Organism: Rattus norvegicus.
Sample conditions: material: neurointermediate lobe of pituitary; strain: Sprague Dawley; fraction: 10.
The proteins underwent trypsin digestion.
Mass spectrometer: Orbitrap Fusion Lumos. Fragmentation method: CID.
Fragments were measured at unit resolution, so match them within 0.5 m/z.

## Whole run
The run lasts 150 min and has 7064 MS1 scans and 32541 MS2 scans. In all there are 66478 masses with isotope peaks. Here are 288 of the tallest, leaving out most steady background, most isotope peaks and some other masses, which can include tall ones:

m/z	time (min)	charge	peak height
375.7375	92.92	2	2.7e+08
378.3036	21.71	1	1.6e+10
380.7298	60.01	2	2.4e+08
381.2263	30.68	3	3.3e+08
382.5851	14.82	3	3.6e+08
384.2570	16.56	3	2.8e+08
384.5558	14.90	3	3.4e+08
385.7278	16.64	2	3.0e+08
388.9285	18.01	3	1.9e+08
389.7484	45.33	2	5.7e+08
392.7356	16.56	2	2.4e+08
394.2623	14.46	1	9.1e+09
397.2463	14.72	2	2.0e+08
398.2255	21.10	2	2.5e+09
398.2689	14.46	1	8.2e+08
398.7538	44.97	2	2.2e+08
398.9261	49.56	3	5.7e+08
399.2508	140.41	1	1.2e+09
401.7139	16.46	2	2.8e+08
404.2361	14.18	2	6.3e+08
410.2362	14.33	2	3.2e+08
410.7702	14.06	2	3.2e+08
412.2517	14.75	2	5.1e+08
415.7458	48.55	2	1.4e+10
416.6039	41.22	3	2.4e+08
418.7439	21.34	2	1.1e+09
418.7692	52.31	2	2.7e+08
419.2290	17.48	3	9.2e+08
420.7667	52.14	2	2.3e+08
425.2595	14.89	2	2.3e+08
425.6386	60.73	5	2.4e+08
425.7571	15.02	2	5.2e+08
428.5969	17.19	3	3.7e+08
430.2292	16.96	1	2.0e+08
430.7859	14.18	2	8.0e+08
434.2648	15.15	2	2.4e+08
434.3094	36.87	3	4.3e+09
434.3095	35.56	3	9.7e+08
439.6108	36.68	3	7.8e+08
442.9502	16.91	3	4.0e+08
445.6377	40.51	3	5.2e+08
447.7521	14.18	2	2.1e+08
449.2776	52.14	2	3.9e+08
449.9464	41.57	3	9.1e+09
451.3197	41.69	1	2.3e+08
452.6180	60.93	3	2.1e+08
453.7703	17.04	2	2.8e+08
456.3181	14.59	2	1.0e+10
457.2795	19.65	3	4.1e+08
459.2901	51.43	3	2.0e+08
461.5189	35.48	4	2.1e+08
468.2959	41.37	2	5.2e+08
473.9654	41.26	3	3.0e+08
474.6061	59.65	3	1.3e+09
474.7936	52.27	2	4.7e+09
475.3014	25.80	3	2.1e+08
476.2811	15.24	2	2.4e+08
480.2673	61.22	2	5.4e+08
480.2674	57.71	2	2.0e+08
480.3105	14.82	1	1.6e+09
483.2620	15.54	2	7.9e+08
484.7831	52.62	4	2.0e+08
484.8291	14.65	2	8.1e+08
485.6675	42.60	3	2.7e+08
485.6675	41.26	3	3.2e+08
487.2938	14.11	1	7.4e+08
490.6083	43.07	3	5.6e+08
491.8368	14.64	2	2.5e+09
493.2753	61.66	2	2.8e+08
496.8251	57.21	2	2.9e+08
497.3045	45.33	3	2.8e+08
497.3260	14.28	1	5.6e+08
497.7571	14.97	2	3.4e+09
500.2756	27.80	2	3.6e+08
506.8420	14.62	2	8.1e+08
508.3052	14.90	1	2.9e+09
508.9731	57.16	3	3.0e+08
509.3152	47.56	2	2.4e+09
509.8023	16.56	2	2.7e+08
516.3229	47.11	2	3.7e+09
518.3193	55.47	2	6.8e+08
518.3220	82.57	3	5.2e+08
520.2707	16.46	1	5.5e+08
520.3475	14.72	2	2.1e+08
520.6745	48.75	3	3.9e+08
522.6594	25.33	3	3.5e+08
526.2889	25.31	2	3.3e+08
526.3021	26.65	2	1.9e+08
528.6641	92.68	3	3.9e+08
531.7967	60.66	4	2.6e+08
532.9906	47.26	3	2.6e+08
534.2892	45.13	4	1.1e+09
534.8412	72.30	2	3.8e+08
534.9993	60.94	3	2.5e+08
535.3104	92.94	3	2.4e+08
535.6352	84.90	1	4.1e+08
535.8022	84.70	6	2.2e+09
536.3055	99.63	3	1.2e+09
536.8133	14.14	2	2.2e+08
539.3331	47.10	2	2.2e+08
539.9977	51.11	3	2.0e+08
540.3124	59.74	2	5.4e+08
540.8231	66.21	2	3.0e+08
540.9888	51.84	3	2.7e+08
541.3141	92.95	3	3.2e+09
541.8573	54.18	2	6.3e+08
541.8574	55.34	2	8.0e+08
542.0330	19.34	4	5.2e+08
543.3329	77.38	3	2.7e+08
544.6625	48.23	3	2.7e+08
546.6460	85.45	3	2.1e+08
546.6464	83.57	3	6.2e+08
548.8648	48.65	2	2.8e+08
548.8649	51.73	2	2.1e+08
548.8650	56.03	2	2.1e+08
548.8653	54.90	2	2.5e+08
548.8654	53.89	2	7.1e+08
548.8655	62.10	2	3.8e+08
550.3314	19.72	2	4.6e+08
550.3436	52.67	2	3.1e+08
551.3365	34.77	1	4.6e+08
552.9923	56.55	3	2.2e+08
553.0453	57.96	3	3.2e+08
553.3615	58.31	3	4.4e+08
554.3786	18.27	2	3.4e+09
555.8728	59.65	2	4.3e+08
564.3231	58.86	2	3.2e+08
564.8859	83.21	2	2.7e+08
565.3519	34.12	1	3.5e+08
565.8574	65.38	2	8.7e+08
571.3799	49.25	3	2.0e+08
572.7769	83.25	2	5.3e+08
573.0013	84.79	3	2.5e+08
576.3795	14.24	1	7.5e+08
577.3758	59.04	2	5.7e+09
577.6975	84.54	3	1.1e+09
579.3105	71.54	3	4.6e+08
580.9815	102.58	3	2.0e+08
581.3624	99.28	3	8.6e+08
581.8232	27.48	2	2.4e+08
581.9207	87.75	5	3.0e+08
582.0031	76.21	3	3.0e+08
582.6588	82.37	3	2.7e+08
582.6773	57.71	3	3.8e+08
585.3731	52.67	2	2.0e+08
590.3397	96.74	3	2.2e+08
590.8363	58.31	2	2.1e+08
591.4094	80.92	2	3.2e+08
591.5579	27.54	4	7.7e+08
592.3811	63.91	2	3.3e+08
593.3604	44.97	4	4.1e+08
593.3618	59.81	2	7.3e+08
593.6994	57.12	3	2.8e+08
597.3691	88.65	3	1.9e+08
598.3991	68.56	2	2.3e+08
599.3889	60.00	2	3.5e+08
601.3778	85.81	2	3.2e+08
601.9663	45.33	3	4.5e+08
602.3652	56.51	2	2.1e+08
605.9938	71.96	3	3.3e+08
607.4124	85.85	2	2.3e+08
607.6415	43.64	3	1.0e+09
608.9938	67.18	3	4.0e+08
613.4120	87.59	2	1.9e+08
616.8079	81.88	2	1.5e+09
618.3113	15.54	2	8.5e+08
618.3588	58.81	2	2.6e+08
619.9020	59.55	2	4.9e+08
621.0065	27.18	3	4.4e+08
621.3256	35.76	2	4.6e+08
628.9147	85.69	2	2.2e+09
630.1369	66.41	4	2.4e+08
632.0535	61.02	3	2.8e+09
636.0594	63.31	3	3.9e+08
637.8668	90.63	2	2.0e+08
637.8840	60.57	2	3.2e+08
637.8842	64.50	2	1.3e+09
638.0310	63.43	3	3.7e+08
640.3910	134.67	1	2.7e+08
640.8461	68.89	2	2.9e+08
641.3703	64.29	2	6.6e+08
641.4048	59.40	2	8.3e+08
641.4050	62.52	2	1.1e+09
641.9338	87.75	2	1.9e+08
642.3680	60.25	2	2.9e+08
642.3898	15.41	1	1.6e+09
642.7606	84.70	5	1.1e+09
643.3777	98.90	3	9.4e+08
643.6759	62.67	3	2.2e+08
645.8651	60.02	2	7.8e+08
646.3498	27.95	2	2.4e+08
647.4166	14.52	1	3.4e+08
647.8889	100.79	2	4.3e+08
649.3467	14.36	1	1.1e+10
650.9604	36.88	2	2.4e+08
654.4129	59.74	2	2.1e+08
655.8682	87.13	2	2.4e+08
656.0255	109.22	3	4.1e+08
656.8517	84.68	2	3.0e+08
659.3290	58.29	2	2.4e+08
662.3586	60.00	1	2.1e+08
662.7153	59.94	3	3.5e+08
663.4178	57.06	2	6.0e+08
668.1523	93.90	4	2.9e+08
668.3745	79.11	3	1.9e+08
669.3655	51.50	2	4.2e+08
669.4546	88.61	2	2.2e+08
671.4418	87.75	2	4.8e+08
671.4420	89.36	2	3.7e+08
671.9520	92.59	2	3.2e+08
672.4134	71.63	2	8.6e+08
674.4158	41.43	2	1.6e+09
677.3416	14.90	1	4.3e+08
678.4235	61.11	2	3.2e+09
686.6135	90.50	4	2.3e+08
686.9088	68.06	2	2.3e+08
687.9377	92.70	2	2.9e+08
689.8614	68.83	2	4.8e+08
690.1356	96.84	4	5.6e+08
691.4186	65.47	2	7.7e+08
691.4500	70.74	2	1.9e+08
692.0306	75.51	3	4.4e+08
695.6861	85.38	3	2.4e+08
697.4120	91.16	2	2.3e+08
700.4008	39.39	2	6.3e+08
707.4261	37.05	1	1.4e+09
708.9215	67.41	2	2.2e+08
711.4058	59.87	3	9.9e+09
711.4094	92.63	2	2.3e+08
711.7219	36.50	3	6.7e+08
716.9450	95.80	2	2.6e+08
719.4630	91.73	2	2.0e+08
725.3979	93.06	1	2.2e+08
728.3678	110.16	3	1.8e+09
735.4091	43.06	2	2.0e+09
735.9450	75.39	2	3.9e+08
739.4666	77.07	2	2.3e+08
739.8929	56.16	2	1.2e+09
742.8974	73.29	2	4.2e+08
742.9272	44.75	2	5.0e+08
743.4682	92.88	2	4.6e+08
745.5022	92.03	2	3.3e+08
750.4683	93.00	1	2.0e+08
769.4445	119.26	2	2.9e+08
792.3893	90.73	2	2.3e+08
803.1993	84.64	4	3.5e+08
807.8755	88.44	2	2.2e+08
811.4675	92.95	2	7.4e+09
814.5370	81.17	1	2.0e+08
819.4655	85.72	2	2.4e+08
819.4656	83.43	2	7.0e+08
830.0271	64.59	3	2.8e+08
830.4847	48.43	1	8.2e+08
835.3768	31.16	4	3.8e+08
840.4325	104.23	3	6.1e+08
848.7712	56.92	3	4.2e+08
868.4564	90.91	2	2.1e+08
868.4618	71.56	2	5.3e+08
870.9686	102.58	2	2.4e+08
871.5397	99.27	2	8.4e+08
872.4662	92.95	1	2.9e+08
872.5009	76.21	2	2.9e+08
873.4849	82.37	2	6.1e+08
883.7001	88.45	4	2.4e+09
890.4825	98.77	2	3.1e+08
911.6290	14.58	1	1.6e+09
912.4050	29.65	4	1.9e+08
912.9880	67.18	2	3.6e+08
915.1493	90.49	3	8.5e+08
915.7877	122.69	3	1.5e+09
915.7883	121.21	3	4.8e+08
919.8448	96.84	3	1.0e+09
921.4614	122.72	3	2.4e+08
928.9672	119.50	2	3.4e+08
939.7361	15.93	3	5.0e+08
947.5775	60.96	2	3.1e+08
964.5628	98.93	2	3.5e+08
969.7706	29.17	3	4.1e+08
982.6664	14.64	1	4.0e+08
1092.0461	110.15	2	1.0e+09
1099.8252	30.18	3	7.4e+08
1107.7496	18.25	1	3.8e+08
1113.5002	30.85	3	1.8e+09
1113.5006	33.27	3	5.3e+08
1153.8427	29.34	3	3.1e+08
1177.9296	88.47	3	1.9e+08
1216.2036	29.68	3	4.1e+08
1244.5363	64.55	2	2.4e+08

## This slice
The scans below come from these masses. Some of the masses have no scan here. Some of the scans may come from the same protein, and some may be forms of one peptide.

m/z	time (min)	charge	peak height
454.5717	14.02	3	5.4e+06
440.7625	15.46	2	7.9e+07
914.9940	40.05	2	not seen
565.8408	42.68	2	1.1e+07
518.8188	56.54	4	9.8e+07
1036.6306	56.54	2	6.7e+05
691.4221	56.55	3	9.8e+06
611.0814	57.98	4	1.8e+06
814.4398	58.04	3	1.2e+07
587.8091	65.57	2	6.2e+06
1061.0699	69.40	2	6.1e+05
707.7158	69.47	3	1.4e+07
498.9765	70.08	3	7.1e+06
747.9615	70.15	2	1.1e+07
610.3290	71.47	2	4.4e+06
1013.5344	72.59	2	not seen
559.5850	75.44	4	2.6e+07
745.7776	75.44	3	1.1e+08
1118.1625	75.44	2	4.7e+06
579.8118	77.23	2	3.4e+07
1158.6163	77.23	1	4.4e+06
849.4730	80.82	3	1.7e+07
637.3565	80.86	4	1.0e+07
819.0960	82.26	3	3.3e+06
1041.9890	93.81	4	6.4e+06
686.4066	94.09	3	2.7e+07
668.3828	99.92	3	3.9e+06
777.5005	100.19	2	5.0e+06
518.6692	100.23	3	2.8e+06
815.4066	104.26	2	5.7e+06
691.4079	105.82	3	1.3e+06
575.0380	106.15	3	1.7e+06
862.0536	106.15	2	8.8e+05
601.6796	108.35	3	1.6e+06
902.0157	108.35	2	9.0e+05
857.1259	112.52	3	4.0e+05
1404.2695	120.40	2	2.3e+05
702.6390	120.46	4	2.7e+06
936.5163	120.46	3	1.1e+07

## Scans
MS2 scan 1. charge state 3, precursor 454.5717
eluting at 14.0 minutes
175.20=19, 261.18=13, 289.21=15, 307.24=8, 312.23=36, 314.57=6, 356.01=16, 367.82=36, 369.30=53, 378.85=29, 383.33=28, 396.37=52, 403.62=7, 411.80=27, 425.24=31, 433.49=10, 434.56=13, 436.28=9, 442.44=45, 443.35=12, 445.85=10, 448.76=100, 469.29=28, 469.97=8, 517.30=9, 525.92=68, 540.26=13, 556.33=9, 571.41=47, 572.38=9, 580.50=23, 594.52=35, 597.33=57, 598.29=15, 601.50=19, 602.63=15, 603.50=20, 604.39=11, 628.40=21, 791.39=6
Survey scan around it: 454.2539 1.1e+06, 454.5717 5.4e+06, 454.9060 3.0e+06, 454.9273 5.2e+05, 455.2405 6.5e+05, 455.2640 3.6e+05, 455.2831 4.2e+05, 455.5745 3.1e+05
Explained peaks: 175.20 y1 | 312.23 y2 | 314.57 b3(2+) | 367.82 y6(2+) | 383.33 b4(2+) | 396.37 y7(2+) | 411.80 b5(2+) | 425.24 y3 | 442.44 b1 | 443.35 b1 13C | 448.76 p-H2O(3+) | 469.29 b6(2+) | 525.92 b7(2+) | 540.26 y4 | 571.41 b2 | 572.38 b2 13C | 594.52 b8(2+) | 597.33 y5 | 598.29 y5 13C | 628.40 b3 | 791.39 y7
Best hit: [+304.2071]-HEGHGDLHR
Match probability: 99%
Source protein: Zinc transporter SLC39A7 (Slc39a7, Q6MGB4)

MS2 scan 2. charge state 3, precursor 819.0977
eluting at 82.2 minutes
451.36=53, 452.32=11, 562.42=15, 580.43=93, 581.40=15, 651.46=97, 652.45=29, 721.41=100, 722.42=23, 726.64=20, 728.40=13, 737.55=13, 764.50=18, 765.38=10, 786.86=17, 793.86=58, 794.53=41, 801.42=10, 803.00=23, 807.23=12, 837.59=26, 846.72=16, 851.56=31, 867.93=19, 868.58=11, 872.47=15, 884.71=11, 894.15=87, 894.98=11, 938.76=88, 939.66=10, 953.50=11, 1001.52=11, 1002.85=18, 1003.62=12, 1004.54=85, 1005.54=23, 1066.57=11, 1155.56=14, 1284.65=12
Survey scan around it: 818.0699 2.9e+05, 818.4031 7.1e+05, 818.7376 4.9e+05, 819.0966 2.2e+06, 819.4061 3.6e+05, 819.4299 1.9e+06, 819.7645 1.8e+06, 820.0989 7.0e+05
Explained peaks: 451.36 y1 | 452.32 y1 13C | 562.42 y2-H2O | 580.43 y2 | 581.40 y2 13C | 651.46 y3 | 721.41 b4 | 722.42 b4 13C | 726.64 y11(2+) | 737.55 b12-H2O(2+) | 764.50 y4 | 765.38 y4 13C | 793.86 b13-H2O(2+) | 803.00 b13(2+) | 837.59 b14-H2O(2+) | 846.72 b14(2+) | 851.56 y5 | 867.93 y14(2+) | 894.15 b15-H2O(2+) | 938.76 b16(2+) | 1004.54 b7 | 1005.54 b7 13C
Best hit: [+304.2071]-ESAEPGEPDSSTLSLAEK[+304.2071]
Match probability: 90%
Source protein: Supervillin (Svil, A0A8I6GFU3)

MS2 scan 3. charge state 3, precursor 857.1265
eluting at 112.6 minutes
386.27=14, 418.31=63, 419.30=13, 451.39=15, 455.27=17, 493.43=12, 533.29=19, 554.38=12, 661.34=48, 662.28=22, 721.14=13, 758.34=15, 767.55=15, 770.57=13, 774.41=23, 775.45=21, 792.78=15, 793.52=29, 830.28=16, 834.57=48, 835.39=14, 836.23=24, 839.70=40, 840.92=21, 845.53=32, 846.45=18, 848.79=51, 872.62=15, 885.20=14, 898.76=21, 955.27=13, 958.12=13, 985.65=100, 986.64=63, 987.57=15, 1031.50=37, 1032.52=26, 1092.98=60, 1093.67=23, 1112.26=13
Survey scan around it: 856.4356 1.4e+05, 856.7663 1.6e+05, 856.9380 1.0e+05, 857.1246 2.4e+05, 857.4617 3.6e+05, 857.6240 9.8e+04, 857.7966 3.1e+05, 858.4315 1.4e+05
Explained peaks: 386.27 y3 | 418.31 b1 | 419.30 b1 13C | 533.29 y4 | 554.38 b3-H2O | 661.34 y5 | 662.28 y5 13C | 774.41 y6 | 792.78 y14(2+) | 845.53 y7 | 846.45 y7 13C | 872.62 b6 | 898.76 b15(2+) | 955.27 b16(2+) | 985.65 b7 | 986.64 b7 13C | 1031.50 y9 | 1032.52 y9 13C | 1092.98 b18(2+)
Best hit: [+304.2071]-IPGSVNIPLDEVGEALQM[+15.9949]NPR
Match probability: 99%
Source protein: Thiosulfate sulfurtransferase like domain containing 3 (Tstd3, A0ABK0LHM8)

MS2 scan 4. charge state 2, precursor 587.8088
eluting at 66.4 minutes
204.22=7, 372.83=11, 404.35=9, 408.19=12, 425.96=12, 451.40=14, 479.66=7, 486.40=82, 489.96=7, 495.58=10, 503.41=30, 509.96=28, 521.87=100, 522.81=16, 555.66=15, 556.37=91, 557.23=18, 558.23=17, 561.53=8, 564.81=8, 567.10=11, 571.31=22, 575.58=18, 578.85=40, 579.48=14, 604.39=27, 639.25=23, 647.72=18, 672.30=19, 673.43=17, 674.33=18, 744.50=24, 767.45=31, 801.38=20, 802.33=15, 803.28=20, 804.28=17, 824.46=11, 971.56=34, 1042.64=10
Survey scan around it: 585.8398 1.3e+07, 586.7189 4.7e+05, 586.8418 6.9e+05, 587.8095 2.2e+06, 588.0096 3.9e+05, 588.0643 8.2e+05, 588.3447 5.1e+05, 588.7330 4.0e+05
Explained peaks: 204.22 y2 | 404.35 b1 | 408.19 y4 | 503.41 b2 | 571.31 y5 | 578.85 p-H2O(2+) | 604.39 b3 | 672.30 y6 | 767.45 b4 | 824.46 b5 | 971.56 b6 | 1042.64 b7
Best hit: [+304.2071]-VVTYGM[+15.9949]AN
Match probability: 99%
Source protein: Synaptic vesicle membrane protein VAT-1 homolog (Vat1, Q3MIE4)

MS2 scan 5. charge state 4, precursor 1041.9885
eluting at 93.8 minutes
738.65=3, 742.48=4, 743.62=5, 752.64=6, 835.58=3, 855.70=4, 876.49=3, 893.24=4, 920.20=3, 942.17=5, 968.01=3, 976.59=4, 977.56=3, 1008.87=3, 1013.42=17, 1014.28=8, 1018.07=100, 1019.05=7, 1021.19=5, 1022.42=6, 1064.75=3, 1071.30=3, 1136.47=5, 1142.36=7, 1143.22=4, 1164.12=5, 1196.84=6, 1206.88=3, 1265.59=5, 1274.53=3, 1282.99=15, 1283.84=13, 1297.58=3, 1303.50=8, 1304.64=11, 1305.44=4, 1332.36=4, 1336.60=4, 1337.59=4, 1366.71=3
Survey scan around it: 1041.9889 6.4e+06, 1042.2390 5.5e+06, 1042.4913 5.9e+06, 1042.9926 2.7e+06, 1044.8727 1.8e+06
Explained peaks: 742.48 y3 | 835.58 b12-H3PO4(2+) | 876.49 b5 | 893.24 b13-H3PO4(2+) | 976.59 y5 | 977.56 y5 13C | 1013.42 y12(2+) | 1136.47 b7 | 1164.12 b17(2+) | 1265.59 b8 | 1282.99 y16(2+) or y17-H3PO4(2+) | 1366.71 b9
Best hit: [+304.2071]-AELEEMEETHPS[+79.9663]DEEGEETK[+304.2071]AESFYQK[+304.2071]
Match probability: 85%
Source protein: Microtubule-associated protein 1A (Map1a, P34926)

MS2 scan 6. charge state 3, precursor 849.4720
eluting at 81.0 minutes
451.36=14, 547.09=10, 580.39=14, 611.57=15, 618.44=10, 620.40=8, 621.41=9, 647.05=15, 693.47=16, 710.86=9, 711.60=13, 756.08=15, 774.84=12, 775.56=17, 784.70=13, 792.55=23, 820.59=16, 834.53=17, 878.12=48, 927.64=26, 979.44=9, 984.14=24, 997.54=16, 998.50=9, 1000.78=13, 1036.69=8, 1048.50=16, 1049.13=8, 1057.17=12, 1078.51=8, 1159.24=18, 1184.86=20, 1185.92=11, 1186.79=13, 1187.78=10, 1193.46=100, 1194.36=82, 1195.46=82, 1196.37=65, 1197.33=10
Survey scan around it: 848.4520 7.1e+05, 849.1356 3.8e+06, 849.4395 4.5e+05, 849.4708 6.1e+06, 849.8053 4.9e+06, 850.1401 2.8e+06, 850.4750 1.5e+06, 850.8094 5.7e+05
Explained peaks: 451.36 y1 | 580.39 y2 | 693.47 y3 | 756.08 b8(2+) | 775.56 y4-NH3 or y8-H2O(2+) | 784.70 y8(2+) | 792.55 y4 | 820.59 b9(2+) | 878.12 b10(2+) | 927.64 b11(2+) | 979.44 b6 | 1036.69 y6 | 1057.17 y13(2+) | 1078.51 b7
Best hit: [+304.2071]-EESEAEVK[+304.2071]EDVIEK[+304.2071]
Match probability: 99%
Source protein: Microtubule-associated protein 1A (Map1a, P34926)

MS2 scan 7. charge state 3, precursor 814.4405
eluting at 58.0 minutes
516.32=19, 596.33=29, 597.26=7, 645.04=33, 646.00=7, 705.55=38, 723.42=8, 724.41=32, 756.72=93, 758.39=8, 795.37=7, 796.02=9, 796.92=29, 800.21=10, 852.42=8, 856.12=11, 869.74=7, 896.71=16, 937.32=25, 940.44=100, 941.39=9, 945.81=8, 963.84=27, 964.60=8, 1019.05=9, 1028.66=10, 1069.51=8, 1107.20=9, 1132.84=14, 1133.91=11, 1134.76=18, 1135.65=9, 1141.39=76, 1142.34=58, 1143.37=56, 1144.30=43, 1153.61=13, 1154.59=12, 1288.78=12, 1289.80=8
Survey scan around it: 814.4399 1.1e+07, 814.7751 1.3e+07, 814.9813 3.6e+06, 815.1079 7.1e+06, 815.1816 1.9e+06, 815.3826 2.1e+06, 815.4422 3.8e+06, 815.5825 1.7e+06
Explained peaks: 516.32 y4 | 596.33 y7(2+) | 645.04 y8(2+) | 723.42 b4 | 795.37 y11(2+) | 852.42 b5 | 963.84 b12(2+) | 1153.61 b8 | 1154.59 b8 13C | 1288.78 y8 | 1289.80 y8 13C
Best hit: [+304.2071]-TSTEEATEPQK[+304.2071]DEVLR
Match probability: 90%
Source protein: Microtubule-associated protein 1A (Map1a, P34926)

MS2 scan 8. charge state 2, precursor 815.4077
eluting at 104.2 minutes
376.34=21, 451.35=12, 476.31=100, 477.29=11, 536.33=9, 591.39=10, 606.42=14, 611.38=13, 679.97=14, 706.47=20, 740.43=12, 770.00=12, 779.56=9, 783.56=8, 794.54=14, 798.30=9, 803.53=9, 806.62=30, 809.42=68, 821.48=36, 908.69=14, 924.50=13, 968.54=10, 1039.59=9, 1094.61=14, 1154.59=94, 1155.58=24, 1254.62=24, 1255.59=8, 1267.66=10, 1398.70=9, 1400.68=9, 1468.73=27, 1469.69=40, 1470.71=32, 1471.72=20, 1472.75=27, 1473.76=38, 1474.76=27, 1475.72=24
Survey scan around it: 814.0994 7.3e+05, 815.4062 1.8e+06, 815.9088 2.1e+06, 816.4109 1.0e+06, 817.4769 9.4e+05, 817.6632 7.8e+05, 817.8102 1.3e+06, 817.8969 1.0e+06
Explained peaks: 376.34 b1 | 476.31 y4 | 477.29 y4 13C | 536.33 b2 | 591.39 y5 | 706.47 b4 | 803.53 b5-H2O | 806.62 p-H2O(2+) | 809.42 y7 | 821.48 b5 | 924.50 y8 | 968.54 b6 | 1039.59 b7 | 1094.61 y10 | 1154.59 b8 | 1155.58 b8 13C | 1254.62 y11 | 1255.59 y11 13C | 1267.66 b9 | 1398.70 b10
Best hit: [+304.2071]-AC[+57.0215]GLN[+0.9840]FADLMGR
Match probability: 99%
Source protein: Synaptic vesicle membrane protein VAT-1 homolog (Vat1, Q3MIE4)

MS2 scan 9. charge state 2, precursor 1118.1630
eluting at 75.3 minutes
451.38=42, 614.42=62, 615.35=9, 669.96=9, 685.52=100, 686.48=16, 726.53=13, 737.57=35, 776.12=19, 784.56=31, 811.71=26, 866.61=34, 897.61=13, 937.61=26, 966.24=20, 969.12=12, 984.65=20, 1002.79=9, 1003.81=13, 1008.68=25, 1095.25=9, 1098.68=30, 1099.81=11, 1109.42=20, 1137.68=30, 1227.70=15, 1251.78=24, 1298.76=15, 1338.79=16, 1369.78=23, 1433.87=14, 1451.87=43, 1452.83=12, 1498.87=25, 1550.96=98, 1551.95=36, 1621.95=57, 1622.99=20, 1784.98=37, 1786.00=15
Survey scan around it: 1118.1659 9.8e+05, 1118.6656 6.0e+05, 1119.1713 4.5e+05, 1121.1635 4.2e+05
Explained peaks: 451.38 y1 | 614.42 y2 | 615.35 y2 13C | 669.96 b7(2+) | 685.52 y3 | 686.48 y3 13C | 726.53 b8(2+) | 737.57 b1 | 776.12 b9(2+) | 784.56 y4 | 811.71 b10(2+) | 866.61 b2 | 897.61 y5 | 937.61 b3 | 984.65 y6 | 1008.68 b4 | 1098.68 y7 | 1099.81 y7 13C | 1109.42 p-H2O(2+) | 1137.68 b5 | 1227.70 y8 | 1251.78 b6 | 1298.76 y9 | 1338.79 b7 | 1369.78 y10 | 1433.87 b8-H2O | 1451.87 b8 | 1452.83 b8 13C | 1498.87 y11 | 1550.96 b9 | 1551.95 b9 13C | 1621.95 b10 | 1622.99 b10 13C | 1784.98 b11 | 1786.00 b11 13C
Best hit: [+304.2071]-K[+304.2071]EAAENSLVAYK[+304.2071]
Match probability: 99%
Source protein: 14-3-3 protein epsilon (Ywhae, P62260)

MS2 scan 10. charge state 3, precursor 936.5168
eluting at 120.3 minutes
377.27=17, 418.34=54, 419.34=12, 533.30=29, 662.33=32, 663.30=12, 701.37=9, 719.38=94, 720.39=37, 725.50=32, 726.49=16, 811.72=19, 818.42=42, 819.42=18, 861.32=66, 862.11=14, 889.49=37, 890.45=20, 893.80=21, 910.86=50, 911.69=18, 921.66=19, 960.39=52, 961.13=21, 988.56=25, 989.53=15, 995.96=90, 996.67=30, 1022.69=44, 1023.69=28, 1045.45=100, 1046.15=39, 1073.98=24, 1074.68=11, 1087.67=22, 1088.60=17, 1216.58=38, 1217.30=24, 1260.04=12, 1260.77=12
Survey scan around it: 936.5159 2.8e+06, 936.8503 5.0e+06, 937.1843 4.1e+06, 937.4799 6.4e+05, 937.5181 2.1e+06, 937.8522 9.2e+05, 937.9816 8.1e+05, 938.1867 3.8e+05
Explained peaks: 377.27 y3 | 418.34 b1 | 419.34 b1 13C | 533.30 y5 | 662.33 y6 | 663.30 y6 13C | 701.37 y7-H2O | 719.38 y7 | 720.39 y7 13C | 725.50 b4 | 726.49 b4 13C | 811.72 b14(2+) | 818.42 y8 | 819.42 y8 13C | 861.32 b15(2+) | 889.49 y9 | 890.45 y9 13C | 893.80 y19(2+) | 910.86 b16(2+) | 921.66 b6 | 960.39 b17(2+) | 988.56 y10 | 989.53 y10 13C | 995.96 b18(2+) | 1022.69 b7 | 1023.69 b7 13C | 1045.45 b19(2+) | 1073.98 b20(2+) | 1087.67 y11 | 1088.60 y11 13C | 1216.58 b23(2+) | 1260.04 b24(2+)
Best hit: [+304.2071]-LPPLPVTPGMEGAGVVVAVGEGVSDR
Match probability: 90%
Source protein: Synaptic vesicle membrane protein VAT-1 homolog (Vat1, Q3MIE4)

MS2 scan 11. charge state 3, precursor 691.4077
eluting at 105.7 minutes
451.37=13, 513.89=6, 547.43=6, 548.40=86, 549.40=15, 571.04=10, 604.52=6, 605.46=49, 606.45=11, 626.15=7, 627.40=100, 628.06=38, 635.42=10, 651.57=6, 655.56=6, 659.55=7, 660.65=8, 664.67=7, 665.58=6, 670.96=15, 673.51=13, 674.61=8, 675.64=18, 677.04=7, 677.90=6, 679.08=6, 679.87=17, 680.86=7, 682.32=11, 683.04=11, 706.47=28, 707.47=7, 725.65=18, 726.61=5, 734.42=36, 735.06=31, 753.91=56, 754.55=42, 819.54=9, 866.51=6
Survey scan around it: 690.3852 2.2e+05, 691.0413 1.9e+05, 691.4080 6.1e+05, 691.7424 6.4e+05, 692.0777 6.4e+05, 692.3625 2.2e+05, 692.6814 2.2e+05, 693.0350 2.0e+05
Explained peaks: 451.37 y1 | 513.89 b7(2+) | 548.40 y2 | 549.40 y2 13C | 571.04 b8(2+) | 604.52 b3 | 605.46 y3 | 606.45 y3 13C | 627.40 b9(2+) | 706.47 y4 | 707.47 y4 13C | 725.65 b11-H2O(2+) | 734.42 b11(2+) | 735.06 y11(2+) | 753.91 b12-H2O(2+) | 819.54 y5
Best hit: [+304.2071]-VVTYGMANLLTGPK[+304.2071]
Match probability: 90%
Source protein: Synaptic vesicle membrane protein VAT-1 homolog (Vat1, Q3MIE4)

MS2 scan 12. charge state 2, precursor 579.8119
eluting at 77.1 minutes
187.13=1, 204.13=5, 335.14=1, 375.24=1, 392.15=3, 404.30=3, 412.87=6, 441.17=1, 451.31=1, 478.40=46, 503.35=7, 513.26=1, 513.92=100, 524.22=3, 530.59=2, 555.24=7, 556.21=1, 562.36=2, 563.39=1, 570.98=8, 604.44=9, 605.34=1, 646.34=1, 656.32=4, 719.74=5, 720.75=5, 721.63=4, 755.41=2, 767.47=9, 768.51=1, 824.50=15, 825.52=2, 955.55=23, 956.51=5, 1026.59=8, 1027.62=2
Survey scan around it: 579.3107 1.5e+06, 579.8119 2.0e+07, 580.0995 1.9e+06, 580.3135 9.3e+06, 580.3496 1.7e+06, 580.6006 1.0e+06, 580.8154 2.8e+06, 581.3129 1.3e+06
Relative to scan 4, this peptide measures about 15.99 Da lighter. Shared peaks include scan 4's b1, b2, b3, b4, b5 and y2. Shifted by that mass: that scan's b6 to 955.55, b7 to 1026.59, y4 to 392.15, y5 to 555.24, y6 to 656.32.
Explained peaks: 204.13 y2 | 335.14 y3 | 392.15 y4 | 404.30 b1 | 503.35 b2 | 555.24 y5 | 556.21 y5 13C | 570.98 p-H2O(2+) | 604.44 b3 | 605.34 b3 13C | 656.32 y6 | 755.41 y7 | 767.47 b4 | 768.51 b4 13C | 824.50 b5 | 825.52 b5 13C | 955.55 b6 | 956.51 b6 13C | 1026.59 b7 | 1027.62 b7 13C
Best hit: [+304.2071]-VVTYGMAN
Match probability: 99%
Source protein: Synaptic vesicle membrane protein VAT-1 homolog (Vat1, Q3MIE4)

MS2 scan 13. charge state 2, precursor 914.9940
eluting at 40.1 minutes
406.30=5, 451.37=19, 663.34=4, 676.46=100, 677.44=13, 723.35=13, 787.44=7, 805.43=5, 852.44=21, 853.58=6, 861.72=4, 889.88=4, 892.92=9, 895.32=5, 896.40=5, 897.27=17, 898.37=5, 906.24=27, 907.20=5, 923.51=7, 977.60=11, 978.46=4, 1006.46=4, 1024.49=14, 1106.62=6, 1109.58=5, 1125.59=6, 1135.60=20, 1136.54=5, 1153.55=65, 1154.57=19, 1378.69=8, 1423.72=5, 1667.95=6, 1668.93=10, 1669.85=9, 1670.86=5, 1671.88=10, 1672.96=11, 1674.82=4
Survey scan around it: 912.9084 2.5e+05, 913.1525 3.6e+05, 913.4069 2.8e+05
Against scan 7, the neutral mass is about 612.33 Da lighter. The peaks in common include that scan's b4, b5 and b8. Moved by the same mass: scan 7's y8 to 676.46 (y3 here).
Explained peaks: 406.30 b1 | 451.37 y1 | 676.46 y3 | 677.44 y3 13C | 723.35 b4 | 787.44 y4-H2O | 805.43 y4 | 852.44 b5 | 853.58 b5 13C | 906.24 p-H2O(2+) | 923.51 b6 | 977.60 y6 | 978.46 y6 13C | 1006.46 b7-H2O | 1024.49 b7 | 1106.62 y7 | 1125.59 a8 | 1135.60 b8-H2O | 1136.54 b8-H2O 13C | 1153.55 b8 | 1154.57 b8 13C | 1378.69 b10 | 1423.72 y10
Best hit: [+304.2071]-TSTEEATEPQK[+304.2071]
Match probability: 99%
Source protein: Microtubule-associated protein 1A (Map1a, P34926)

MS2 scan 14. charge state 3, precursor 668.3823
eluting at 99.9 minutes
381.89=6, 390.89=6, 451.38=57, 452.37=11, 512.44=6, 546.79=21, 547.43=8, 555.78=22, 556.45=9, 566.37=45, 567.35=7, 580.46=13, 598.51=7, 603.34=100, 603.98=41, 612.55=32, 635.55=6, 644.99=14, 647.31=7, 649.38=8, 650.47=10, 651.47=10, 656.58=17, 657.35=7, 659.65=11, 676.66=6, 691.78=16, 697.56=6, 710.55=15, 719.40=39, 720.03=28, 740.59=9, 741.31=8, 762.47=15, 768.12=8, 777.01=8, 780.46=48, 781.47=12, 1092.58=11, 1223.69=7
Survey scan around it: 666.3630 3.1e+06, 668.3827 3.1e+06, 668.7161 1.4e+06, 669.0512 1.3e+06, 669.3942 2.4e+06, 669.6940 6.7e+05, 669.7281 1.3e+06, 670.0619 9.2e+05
Explained peaks: 451.38 y1 | 452.37 y1 13C | 512.44 b7(2+) | 546.79 b8-H2O(2+) | 555.78 b8(2+) | 566.37 y2 | 567.35 y2 13C | 603.34 b9-H2O(2+) or y8-H2O(2+) | 612.55 y8(2+) or b9(2+) | 649.38 y3-H2O | 650.47 y3-NH3 | 710.55 b11-H2O(2+) | 719.40 b11(2+) | 762.47 b5-H2O or y4-H2O | 768.12 b12-H2O(2+) | 777.01 b12(2+) | 780.46 y4 or b5 | 1092.58 b8-H2O
Best hit: [+304.2071]-SLAGFQDSILTDK[+304.2071]
Match probability: 90%
Source protein: Conserved oligomeric Golgi complex subunit 7 (Cog7, Q3T1G7)

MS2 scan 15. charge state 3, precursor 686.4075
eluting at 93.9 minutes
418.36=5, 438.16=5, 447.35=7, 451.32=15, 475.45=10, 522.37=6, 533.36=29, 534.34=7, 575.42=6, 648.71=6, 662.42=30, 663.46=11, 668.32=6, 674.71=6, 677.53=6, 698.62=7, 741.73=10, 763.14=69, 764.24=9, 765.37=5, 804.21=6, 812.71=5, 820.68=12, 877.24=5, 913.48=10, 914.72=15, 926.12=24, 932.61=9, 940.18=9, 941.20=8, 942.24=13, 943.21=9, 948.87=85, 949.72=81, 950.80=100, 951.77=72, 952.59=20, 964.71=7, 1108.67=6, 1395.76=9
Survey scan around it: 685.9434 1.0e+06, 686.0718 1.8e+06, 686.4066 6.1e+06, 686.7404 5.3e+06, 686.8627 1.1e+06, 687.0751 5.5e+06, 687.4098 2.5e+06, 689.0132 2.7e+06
Explained peaks: 418.36 b1 | 451.32 y1 | 475.45 b5(2+) | 533.36 b2 | 534.34 b2 13C | 662.42 y3 | 663.46 y3 13C | 698.62 b9(2+) | 763.14 y10(2+) | 804.21 b11(2+) | 820.68 y11(2+) | 932.61 b5-NH3 | 1108.67 y7 | 1395.76 b9
Best hit: [+304.2071]-LDFLRPYSVPNK[+304.2071]
Match probability: 99%
Source protein: Proteasome subunit beta type-7 (Psmb7, Q9JHW0)

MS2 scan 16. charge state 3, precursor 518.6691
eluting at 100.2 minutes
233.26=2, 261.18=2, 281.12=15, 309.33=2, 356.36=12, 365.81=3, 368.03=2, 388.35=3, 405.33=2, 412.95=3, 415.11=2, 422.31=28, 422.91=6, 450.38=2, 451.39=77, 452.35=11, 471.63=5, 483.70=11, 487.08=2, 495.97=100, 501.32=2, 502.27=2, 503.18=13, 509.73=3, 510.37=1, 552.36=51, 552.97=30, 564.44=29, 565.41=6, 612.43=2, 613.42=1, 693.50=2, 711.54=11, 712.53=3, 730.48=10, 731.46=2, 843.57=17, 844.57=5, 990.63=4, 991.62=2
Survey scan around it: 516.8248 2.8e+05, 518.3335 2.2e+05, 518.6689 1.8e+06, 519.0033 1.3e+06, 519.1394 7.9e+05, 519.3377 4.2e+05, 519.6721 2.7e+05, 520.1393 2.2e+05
Explained peaks: 356.36 y3(2+) | 365.81 b4(2+) | 412.95 y4(2+) | 422.31 b5(2+) | 451.39 y1 | 452.35 y1 13C | 495.97 b6(2+) | 552.36 b7(2+) | 564.44 y2 | 565.41 y2 13C | 711.54 y3 | 730.48 b4 | 731.46 b4 13C | 843.57 b5 | 844.57 b5 13C | 990.63 b6 | 991.62 b6 13C
Best hit: [+304.2071]-NTPLLFLK[+304.2071]
Match probability: 99%
Source protein: E3 UFM1-protein ligase 1 (Ufl1, B2GV24)

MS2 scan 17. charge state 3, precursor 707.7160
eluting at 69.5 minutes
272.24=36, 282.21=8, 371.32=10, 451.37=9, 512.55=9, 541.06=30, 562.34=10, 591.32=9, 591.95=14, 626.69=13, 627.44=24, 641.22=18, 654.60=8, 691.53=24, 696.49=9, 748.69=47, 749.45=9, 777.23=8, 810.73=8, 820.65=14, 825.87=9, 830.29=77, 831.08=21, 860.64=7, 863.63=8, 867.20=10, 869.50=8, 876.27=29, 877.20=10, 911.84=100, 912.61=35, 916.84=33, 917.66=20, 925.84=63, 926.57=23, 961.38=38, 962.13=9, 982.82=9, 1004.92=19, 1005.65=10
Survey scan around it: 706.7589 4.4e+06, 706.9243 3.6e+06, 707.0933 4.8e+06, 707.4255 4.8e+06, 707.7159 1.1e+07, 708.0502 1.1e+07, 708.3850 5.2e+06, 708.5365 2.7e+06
Explained peaks: 272.24 y2 | 282.21 b3-H2O | 371.32 y3 | 512.55 y6(2+) or b9-H2O(2+) | 541.06 b10-H2O(2+) or y7(2+) | 591.32 y8(2+) | 641.22 y14(3+) | 691.53 y10(2+) | 748.69 y11(2+) | 830.29 y12(2+) | 867.20 b13-H2O(2+) | 869.50 b7 | 876.27 b13(2+) | 911.84 y13(2+) | 916.84 b14-H2O(2+) | 925.84 b14(2+) | 961.38 y14(2+) | 1004.92 y15(2+) | 1005.65 y6-H2O
Best hit: ISVYYNEATGGK[+304.2071]YVPR
Match probability: 99%
Source protein: Tubulin beta-5 chain (Tubb5, P69897)

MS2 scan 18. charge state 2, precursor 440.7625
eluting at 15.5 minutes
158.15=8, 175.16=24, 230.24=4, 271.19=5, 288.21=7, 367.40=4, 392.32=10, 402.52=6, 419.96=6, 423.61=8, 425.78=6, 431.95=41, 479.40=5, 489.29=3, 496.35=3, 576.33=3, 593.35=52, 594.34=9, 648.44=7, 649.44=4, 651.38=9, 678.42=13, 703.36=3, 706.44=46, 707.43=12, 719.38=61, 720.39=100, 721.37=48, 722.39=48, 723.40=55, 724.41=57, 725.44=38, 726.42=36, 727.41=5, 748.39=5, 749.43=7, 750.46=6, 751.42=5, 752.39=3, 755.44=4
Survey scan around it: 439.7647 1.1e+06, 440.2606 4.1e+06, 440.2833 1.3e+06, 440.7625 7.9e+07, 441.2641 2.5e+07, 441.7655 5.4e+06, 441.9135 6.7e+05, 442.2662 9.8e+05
Explained peaks: no assignments
Best hit: none found

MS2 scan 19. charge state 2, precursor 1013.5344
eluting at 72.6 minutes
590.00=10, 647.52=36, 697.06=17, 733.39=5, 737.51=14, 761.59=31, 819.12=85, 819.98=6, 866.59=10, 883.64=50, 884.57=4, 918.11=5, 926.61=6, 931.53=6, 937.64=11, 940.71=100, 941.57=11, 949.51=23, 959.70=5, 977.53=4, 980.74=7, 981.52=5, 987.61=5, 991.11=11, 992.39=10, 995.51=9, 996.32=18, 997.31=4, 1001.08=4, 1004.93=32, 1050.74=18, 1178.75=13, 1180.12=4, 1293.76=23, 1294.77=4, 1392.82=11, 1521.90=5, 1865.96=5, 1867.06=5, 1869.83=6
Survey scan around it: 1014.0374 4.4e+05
Explained peaks: 647.52 b6(2+) | 697.06 b7(2+) | 733.39 y6 | 737.51 b1 | 761.59 b8(2+) | 819.12 b9(2+) | 866.59 b2 | 883.64 b10(2+) | 931.53 b11-H2O(2+) | 937.64 b3 | 940.71 b11(2+) | 1004.93 p-H2O(2+) | 1050.74 b4 | 1178.75 b5 | 1293.76 b6 | 1294.77 b6 13C | 1392.82 b7 | 1521.90 b8
Best hit: [+304.2071]-K[+304.2071]EALQDVEDENQ
Match probability: 99%
Source protein: 14-3-3 protein epsilon (Ywhae, P62260)

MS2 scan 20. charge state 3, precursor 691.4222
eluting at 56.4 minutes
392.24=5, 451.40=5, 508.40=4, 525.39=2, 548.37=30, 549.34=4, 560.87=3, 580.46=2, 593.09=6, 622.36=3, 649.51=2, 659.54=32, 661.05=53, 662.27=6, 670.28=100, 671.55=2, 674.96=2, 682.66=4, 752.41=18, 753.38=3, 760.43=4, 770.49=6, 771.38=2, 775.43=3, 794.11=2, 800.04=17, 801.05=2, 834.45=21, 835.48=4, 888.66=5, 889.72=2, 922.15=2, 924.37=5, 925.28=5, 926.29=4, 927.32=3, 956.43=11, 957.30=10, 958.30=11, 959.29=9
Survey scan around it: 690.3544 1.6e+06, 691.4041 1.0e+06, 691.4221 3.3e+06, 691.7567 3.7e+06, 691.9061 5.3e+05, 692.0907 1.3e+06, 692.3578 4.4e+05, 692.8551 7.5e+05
Explained peaks: 451.40 y1 | 508.40 y2 | 525.39 b2 | 593.09 y5(2+) | 649.51 y6(2+) | 661.05 b6(2+) | 752.41 y4 | 753.38 y4 13C | 775.43 b4 | 888.66 b5 | 889.72 b5 13C
Best hit: [+304.2071]-GYHLLK[+304.2071]PM[+15.9949]GK[+304.2071]
Match probability: 99%
Source protein: Synaptic vesicle membrane protein VAT-1 homolog (Vat1, Q3MIE4)

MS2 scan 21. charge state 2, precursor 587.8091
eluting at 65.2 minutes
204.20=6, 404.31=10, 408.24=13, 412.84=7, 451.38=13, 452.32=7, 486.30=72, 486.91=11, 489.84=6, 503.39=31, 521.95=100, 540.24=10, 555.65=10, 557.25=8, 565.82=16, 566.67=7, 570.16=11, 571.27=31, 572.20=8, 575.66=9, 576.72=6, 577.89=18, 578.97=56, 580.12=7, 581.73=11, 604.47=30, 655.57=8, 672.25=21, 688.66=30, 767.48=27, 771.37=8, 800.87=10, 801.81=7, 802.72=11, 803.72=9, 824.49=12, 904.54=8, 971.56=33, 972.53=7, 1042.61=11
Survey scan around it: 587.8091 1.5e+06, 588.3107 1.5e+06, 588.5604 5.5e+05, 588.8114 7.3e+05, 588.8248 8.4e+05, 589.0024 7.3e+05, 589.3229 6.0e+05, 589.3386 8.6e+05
The same precursor as scan 4. The peaks in common include that scan's b4, b5, b6, b7, y2, y4, y5 and y6.
Explained peaks: 204.20 y2 | 404.31 b1 | 408.24 y4 | 503.39 b2 | 571.27 y5 | 572.20 y5 13C | 578.97 p-H2O(2+) | 604.47 b3 | 672.25 y6 | 767.48 b4 | 771.37 y7 | 824.49 b5 | 971.56 b6 | 972.53 b6 13C | 1042.61 b7
Best hit: [+304.2071]-VVTYGM[+15.9949]AN
Match probability: 99%
Source protein: Synaptic vesicle membrane protein VAT-1 homolog (Vat1, Q3MIE4)

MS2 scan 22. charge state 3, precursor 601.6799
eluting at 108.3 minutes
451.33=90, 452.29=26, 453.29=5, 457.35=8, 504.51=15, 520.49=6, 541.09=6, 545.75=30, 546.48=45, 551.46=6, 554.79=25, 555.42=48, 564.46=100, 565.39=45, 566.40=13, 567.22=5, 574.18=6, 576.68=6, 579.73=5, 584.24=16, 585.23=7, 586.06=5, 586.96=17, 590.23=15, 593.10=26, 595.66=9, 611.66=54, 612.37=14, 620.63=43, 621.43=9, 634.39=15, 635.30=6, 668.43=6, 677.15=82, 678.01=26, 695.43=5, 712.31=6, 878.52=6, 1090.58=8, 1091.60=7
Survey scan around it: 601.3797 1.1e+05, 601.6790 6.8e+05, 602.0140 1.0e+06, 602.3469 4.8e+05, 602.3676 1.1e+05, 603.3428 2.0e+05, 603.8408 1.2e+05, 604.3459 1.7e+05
Explained peaks: 451.33 y1 | 452.29 y1 13C | 504.51 b6(2+) | 545.75 b7-H2O(2+) | 554.79 b7(2+) | 564.46 y2 | 565.39 y2 13C | 595.66 p-H2O(3+) | 611.66 b8-H2O(2+) | 620.63 b8(2+) | 634.39 b3 | 635.30 b3 13C | 677.15 b9(2+) | 695.43 y3 | 878.52 b5 | 1090.58 b7-H2O
Best hit: [+304.2071]-TLDPFETMLK[+304.2071]
Match probability: 99%
Source protein: Cytochrome P450 20A1 (Cyp20a1, Q6P7D4)

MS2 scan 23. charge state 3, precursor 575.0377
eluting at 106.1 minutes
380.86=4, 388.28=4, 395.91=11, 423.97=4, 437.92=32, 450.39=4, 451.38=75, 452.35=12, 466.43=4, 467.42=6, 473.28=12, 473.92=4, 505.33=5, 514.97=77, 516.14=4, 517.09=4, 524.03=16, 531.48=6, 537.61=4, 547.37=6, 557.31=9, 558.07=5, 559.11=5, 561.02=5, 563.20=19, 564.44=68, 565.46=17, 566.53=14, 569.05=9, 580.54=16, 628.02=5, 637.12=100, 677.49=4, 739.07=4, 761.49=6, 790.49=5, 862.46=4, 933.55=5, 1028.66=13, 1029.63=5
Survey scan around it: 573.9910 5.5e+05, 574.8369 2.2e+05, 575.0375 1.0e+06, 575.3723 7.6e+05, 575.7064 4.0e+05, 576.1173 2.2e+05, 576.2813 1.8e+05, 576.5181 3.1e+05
Explained peaks: 437.92 b5(2+) | 451.38 y1 | 452.35 y1 13C | 514.97 b7-H2O(2+) | 524.03 b7(2+) | 547.37 y2-NH3 | 564.44 y2 | 565.46 y2 13C | 569.05 p-H2O(3+) | 580.54 b8(2+) | 628.02 b9-H2O(2+) | 637.12 b9(2+) | 677.49 y3 | 761.49 b4 | 1028.66 b7-H2O
Best hit: [+304.2071]-TLQNIATLLK[+304.2071]
Match probability: 90%
Source protein: Conserved oligomeric Golgi complex subunit 7 (Cog7, Q3T1G7)

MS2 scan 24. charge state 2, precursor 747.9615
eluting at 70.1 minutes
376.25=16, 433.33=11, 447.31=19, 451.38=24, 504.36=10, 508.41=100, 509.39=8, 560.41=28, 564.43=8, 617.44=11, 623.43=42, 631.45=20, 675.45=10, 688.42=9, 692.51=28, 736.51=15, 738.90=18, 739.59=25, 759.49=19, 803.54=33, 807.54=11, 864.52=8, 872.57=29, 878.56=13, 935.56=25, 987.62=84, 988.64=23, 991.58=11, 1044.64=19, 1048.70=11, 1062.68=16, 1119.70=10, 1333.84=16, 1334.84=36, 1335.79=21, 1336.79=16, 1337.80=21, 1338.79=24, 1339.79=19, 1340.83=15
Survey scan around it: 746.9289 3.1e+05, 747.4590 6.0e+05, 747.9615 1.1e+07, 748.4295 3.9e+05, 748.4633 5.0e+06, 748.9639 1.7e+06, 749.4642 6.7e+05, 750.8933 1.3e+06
Explained peaks: 433.33 b1 | 451.38 y1 | 504.36 b2 | 564.43 y2 | 617.44 b3 | 675.45 y3-NH3 | 688.42 b4 | 692.51 y3 | 738.90 p-H2O(2+) | 803.54 b5 | 807.54 y4 | 878.56 y5 | 991.58 y6 | 1044.64 b7 | 1062.68 y7
Best hit: [+304.2071]-QALADQLK[+304.2071]
Match probability: 99%
Source protein: E3 UFM1-protein ligase 1 (Ufl1, B2GV24)

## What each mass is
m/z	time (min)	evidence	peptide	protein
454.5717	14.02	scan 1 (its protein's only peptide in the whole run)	[+304.2071]-HEGHGDLHR	Slc39a7 (rests on one peptide)
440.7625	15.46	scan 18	unlabelled	-
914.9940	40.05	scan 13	[+304.2071]-TSTEEATEPQK[+304.2071]	Map1a
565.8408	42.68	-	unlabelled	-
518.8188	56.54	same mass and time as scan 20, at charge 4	[+304.2071]-GYHLLK[+304.2071]PM[+15.9949]GK[+304.2071]	Vat1
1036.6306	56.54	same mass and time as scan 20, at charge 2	[+304.2071]-GYHLLK[+304.2071]PM[+15.9949]GK[+304.2071]	Vat1
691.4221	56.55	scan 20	[+304.2071]-GYHLLK[+304.2071]PM[+15.9949]GK[+304.2071]	Vat1
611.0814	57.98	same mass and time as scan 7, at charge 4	[+304.2071]-TSTEEATEPQK[+304.2071]DEVLR	Map1a
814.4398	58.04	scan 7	[+304.2071]-TSTEEATEPQK[+304.2071]DEVLR	Map1a
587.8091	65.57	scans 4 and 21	[+304.2071]-VVTYGM[+15.9949]AN	Vat1
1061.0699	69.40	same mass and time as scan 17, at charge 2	ISVYYNEATGGK[+304.2071]YVPR	Tubb5
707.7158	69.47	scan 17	ISVYYNEATGGK[+304.2071]YVPR	Tubb5
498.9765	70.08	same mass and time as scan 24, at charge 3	[+304.2071]-QALADQLK[+304.2071]	Ufl1
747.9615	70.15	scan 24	[+304.2071]-QALADQLK[+304.2071]	Ufl1
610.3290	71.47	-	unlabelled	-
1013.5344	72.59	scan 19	[+304.2071]-K[+304.2071]EALQDVEDENQ	Ywhae
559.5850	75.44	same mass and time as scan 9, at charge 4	[+304.2071]-K[+304.2071]EAAENSLVAYK[+304.2071]	Ywhae
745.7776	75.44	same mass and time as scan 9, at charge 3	[+304.2071]-K[+304.2071]EAAENSLVAYK[+304.2071]	Ywhae
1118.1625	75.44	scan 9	[+304.2071]-K[+304.2071]EAAENSLVAYK[+304.2071]	Ywhae
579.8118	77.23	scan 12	[+304.2071]-VVTYGMAN	Vat1
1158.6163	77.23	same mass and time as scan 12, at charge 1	[+304.2071]-VVTYGMAN	Vat1
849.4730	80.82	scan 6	[+304.2071]-EESEAEVK[+304.2071]EDVIEK[+304.2071]	Map1a
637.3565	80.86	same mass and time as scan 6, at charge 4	[+304.2071]-EESEAEVK[+304.2071]EDVIEK[+304.2071]	Map1a
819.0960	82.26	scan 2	[+304.2071]-ESAEPGEPDSSTLSLAEK[+304.2071]	Svil
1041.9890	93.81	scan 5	[+304.2071]-AELEEMEETHPS[+79.9663]DEEGEETK[+304.2071]AESFYQK[+304.2071]	Map1a
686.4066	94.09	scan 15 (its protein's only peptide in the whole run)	[+304.2071]-LDFLRPYSVPNK[+304.2071]	Psmb7 (rests on one peptide)
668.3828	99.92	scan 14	[+304.2071]-SLAGFQDSILTDK[+304.2071]	Cog7
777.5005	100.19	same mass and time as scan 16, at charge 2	[+304.2071]-NTPLLFLK[+304.2071]	Ufl1
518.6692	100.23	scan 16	[+304.2071]-NTPLLFLK[+304.2071]	Ufl1
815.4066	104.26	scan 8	[+304.2071]-AC[+57.0215]GLN[+0.9840]FADLMGR	Vat1
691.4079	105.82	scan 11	[+304.2071]-VVTYGMANLLTGPK[+304.2071]	Vat1
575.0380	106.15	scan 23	[+304.2071]-TLQNIATLLK[+304.2071]	Cog7
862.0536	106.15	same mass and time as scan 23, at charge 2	[+304.2071]-TLQNIATLLK[+304.2071]	Cog7
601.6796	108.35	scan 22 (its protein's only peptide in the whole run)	[+304.2071]-TLDPFETMLK[+304.2071]	Cyp20a1 (rests on one peptide)
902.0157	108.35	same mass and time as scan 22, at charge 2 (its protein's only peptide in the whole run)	[+304.2071]-TLDPFETMLK[+304.2071]	Cyp20a1 (rests on one peptide)
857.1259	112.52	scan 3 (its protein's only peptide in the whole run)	[+304.2071]-IPGSVNIPLDEVGEALQM[+15.9949]NPR	Tstd3 (rests on one peptide)
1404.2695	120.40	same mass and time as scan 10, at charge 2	[+304.2071]-LPPLPVTPGMEGAGVVVAVGEGVSDR	Vat1
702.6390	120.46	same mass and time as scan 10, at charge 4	[+304.2071]-LPPLPVTPGMEGAGVVVAVGEGVSDR	Vat1
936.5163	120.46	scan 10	[+304.2071]-LPPLPVTPGMEGAGVVVAVGEGVSDR	Vat1

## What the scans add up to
- Scans 4, 8, 10, 11, 12, 20 and 21: 5 peptides of Synaptic vesicle membrane protein VAT-1 homolog (Vat1, Q3MIE4). These scans cover residues 96-107, 114-139 and 283-306 of its 404 residues.
- Scans 5, 6, 7 and 13: 4 peptides of Microtubule-associated protein 1A (Map1a, P34926). These scans cover residues 641-681 and 1112-1127 of its 2774 residues.
- Scans 9 and 19: 2 peptides of 14-3-3 protein epsilon (Ywhae, P62260). These scans cover residues 142-153 and 244-255 of its 255 residues.
- Scans 14 and 23: 2 peptides of Conserved oligomeric Golgi complex subunit 7 (Cog7, Q3T1G7). These scans cover residues 509-521 and 732-741 of its 770 residues.
- Scans 16 and 24: 2 peptides of E3 UFM1-protein ligase 1 (Ufl1, B2GV24). These scans cover residues 290-297 and 669-676 of its 793 residues.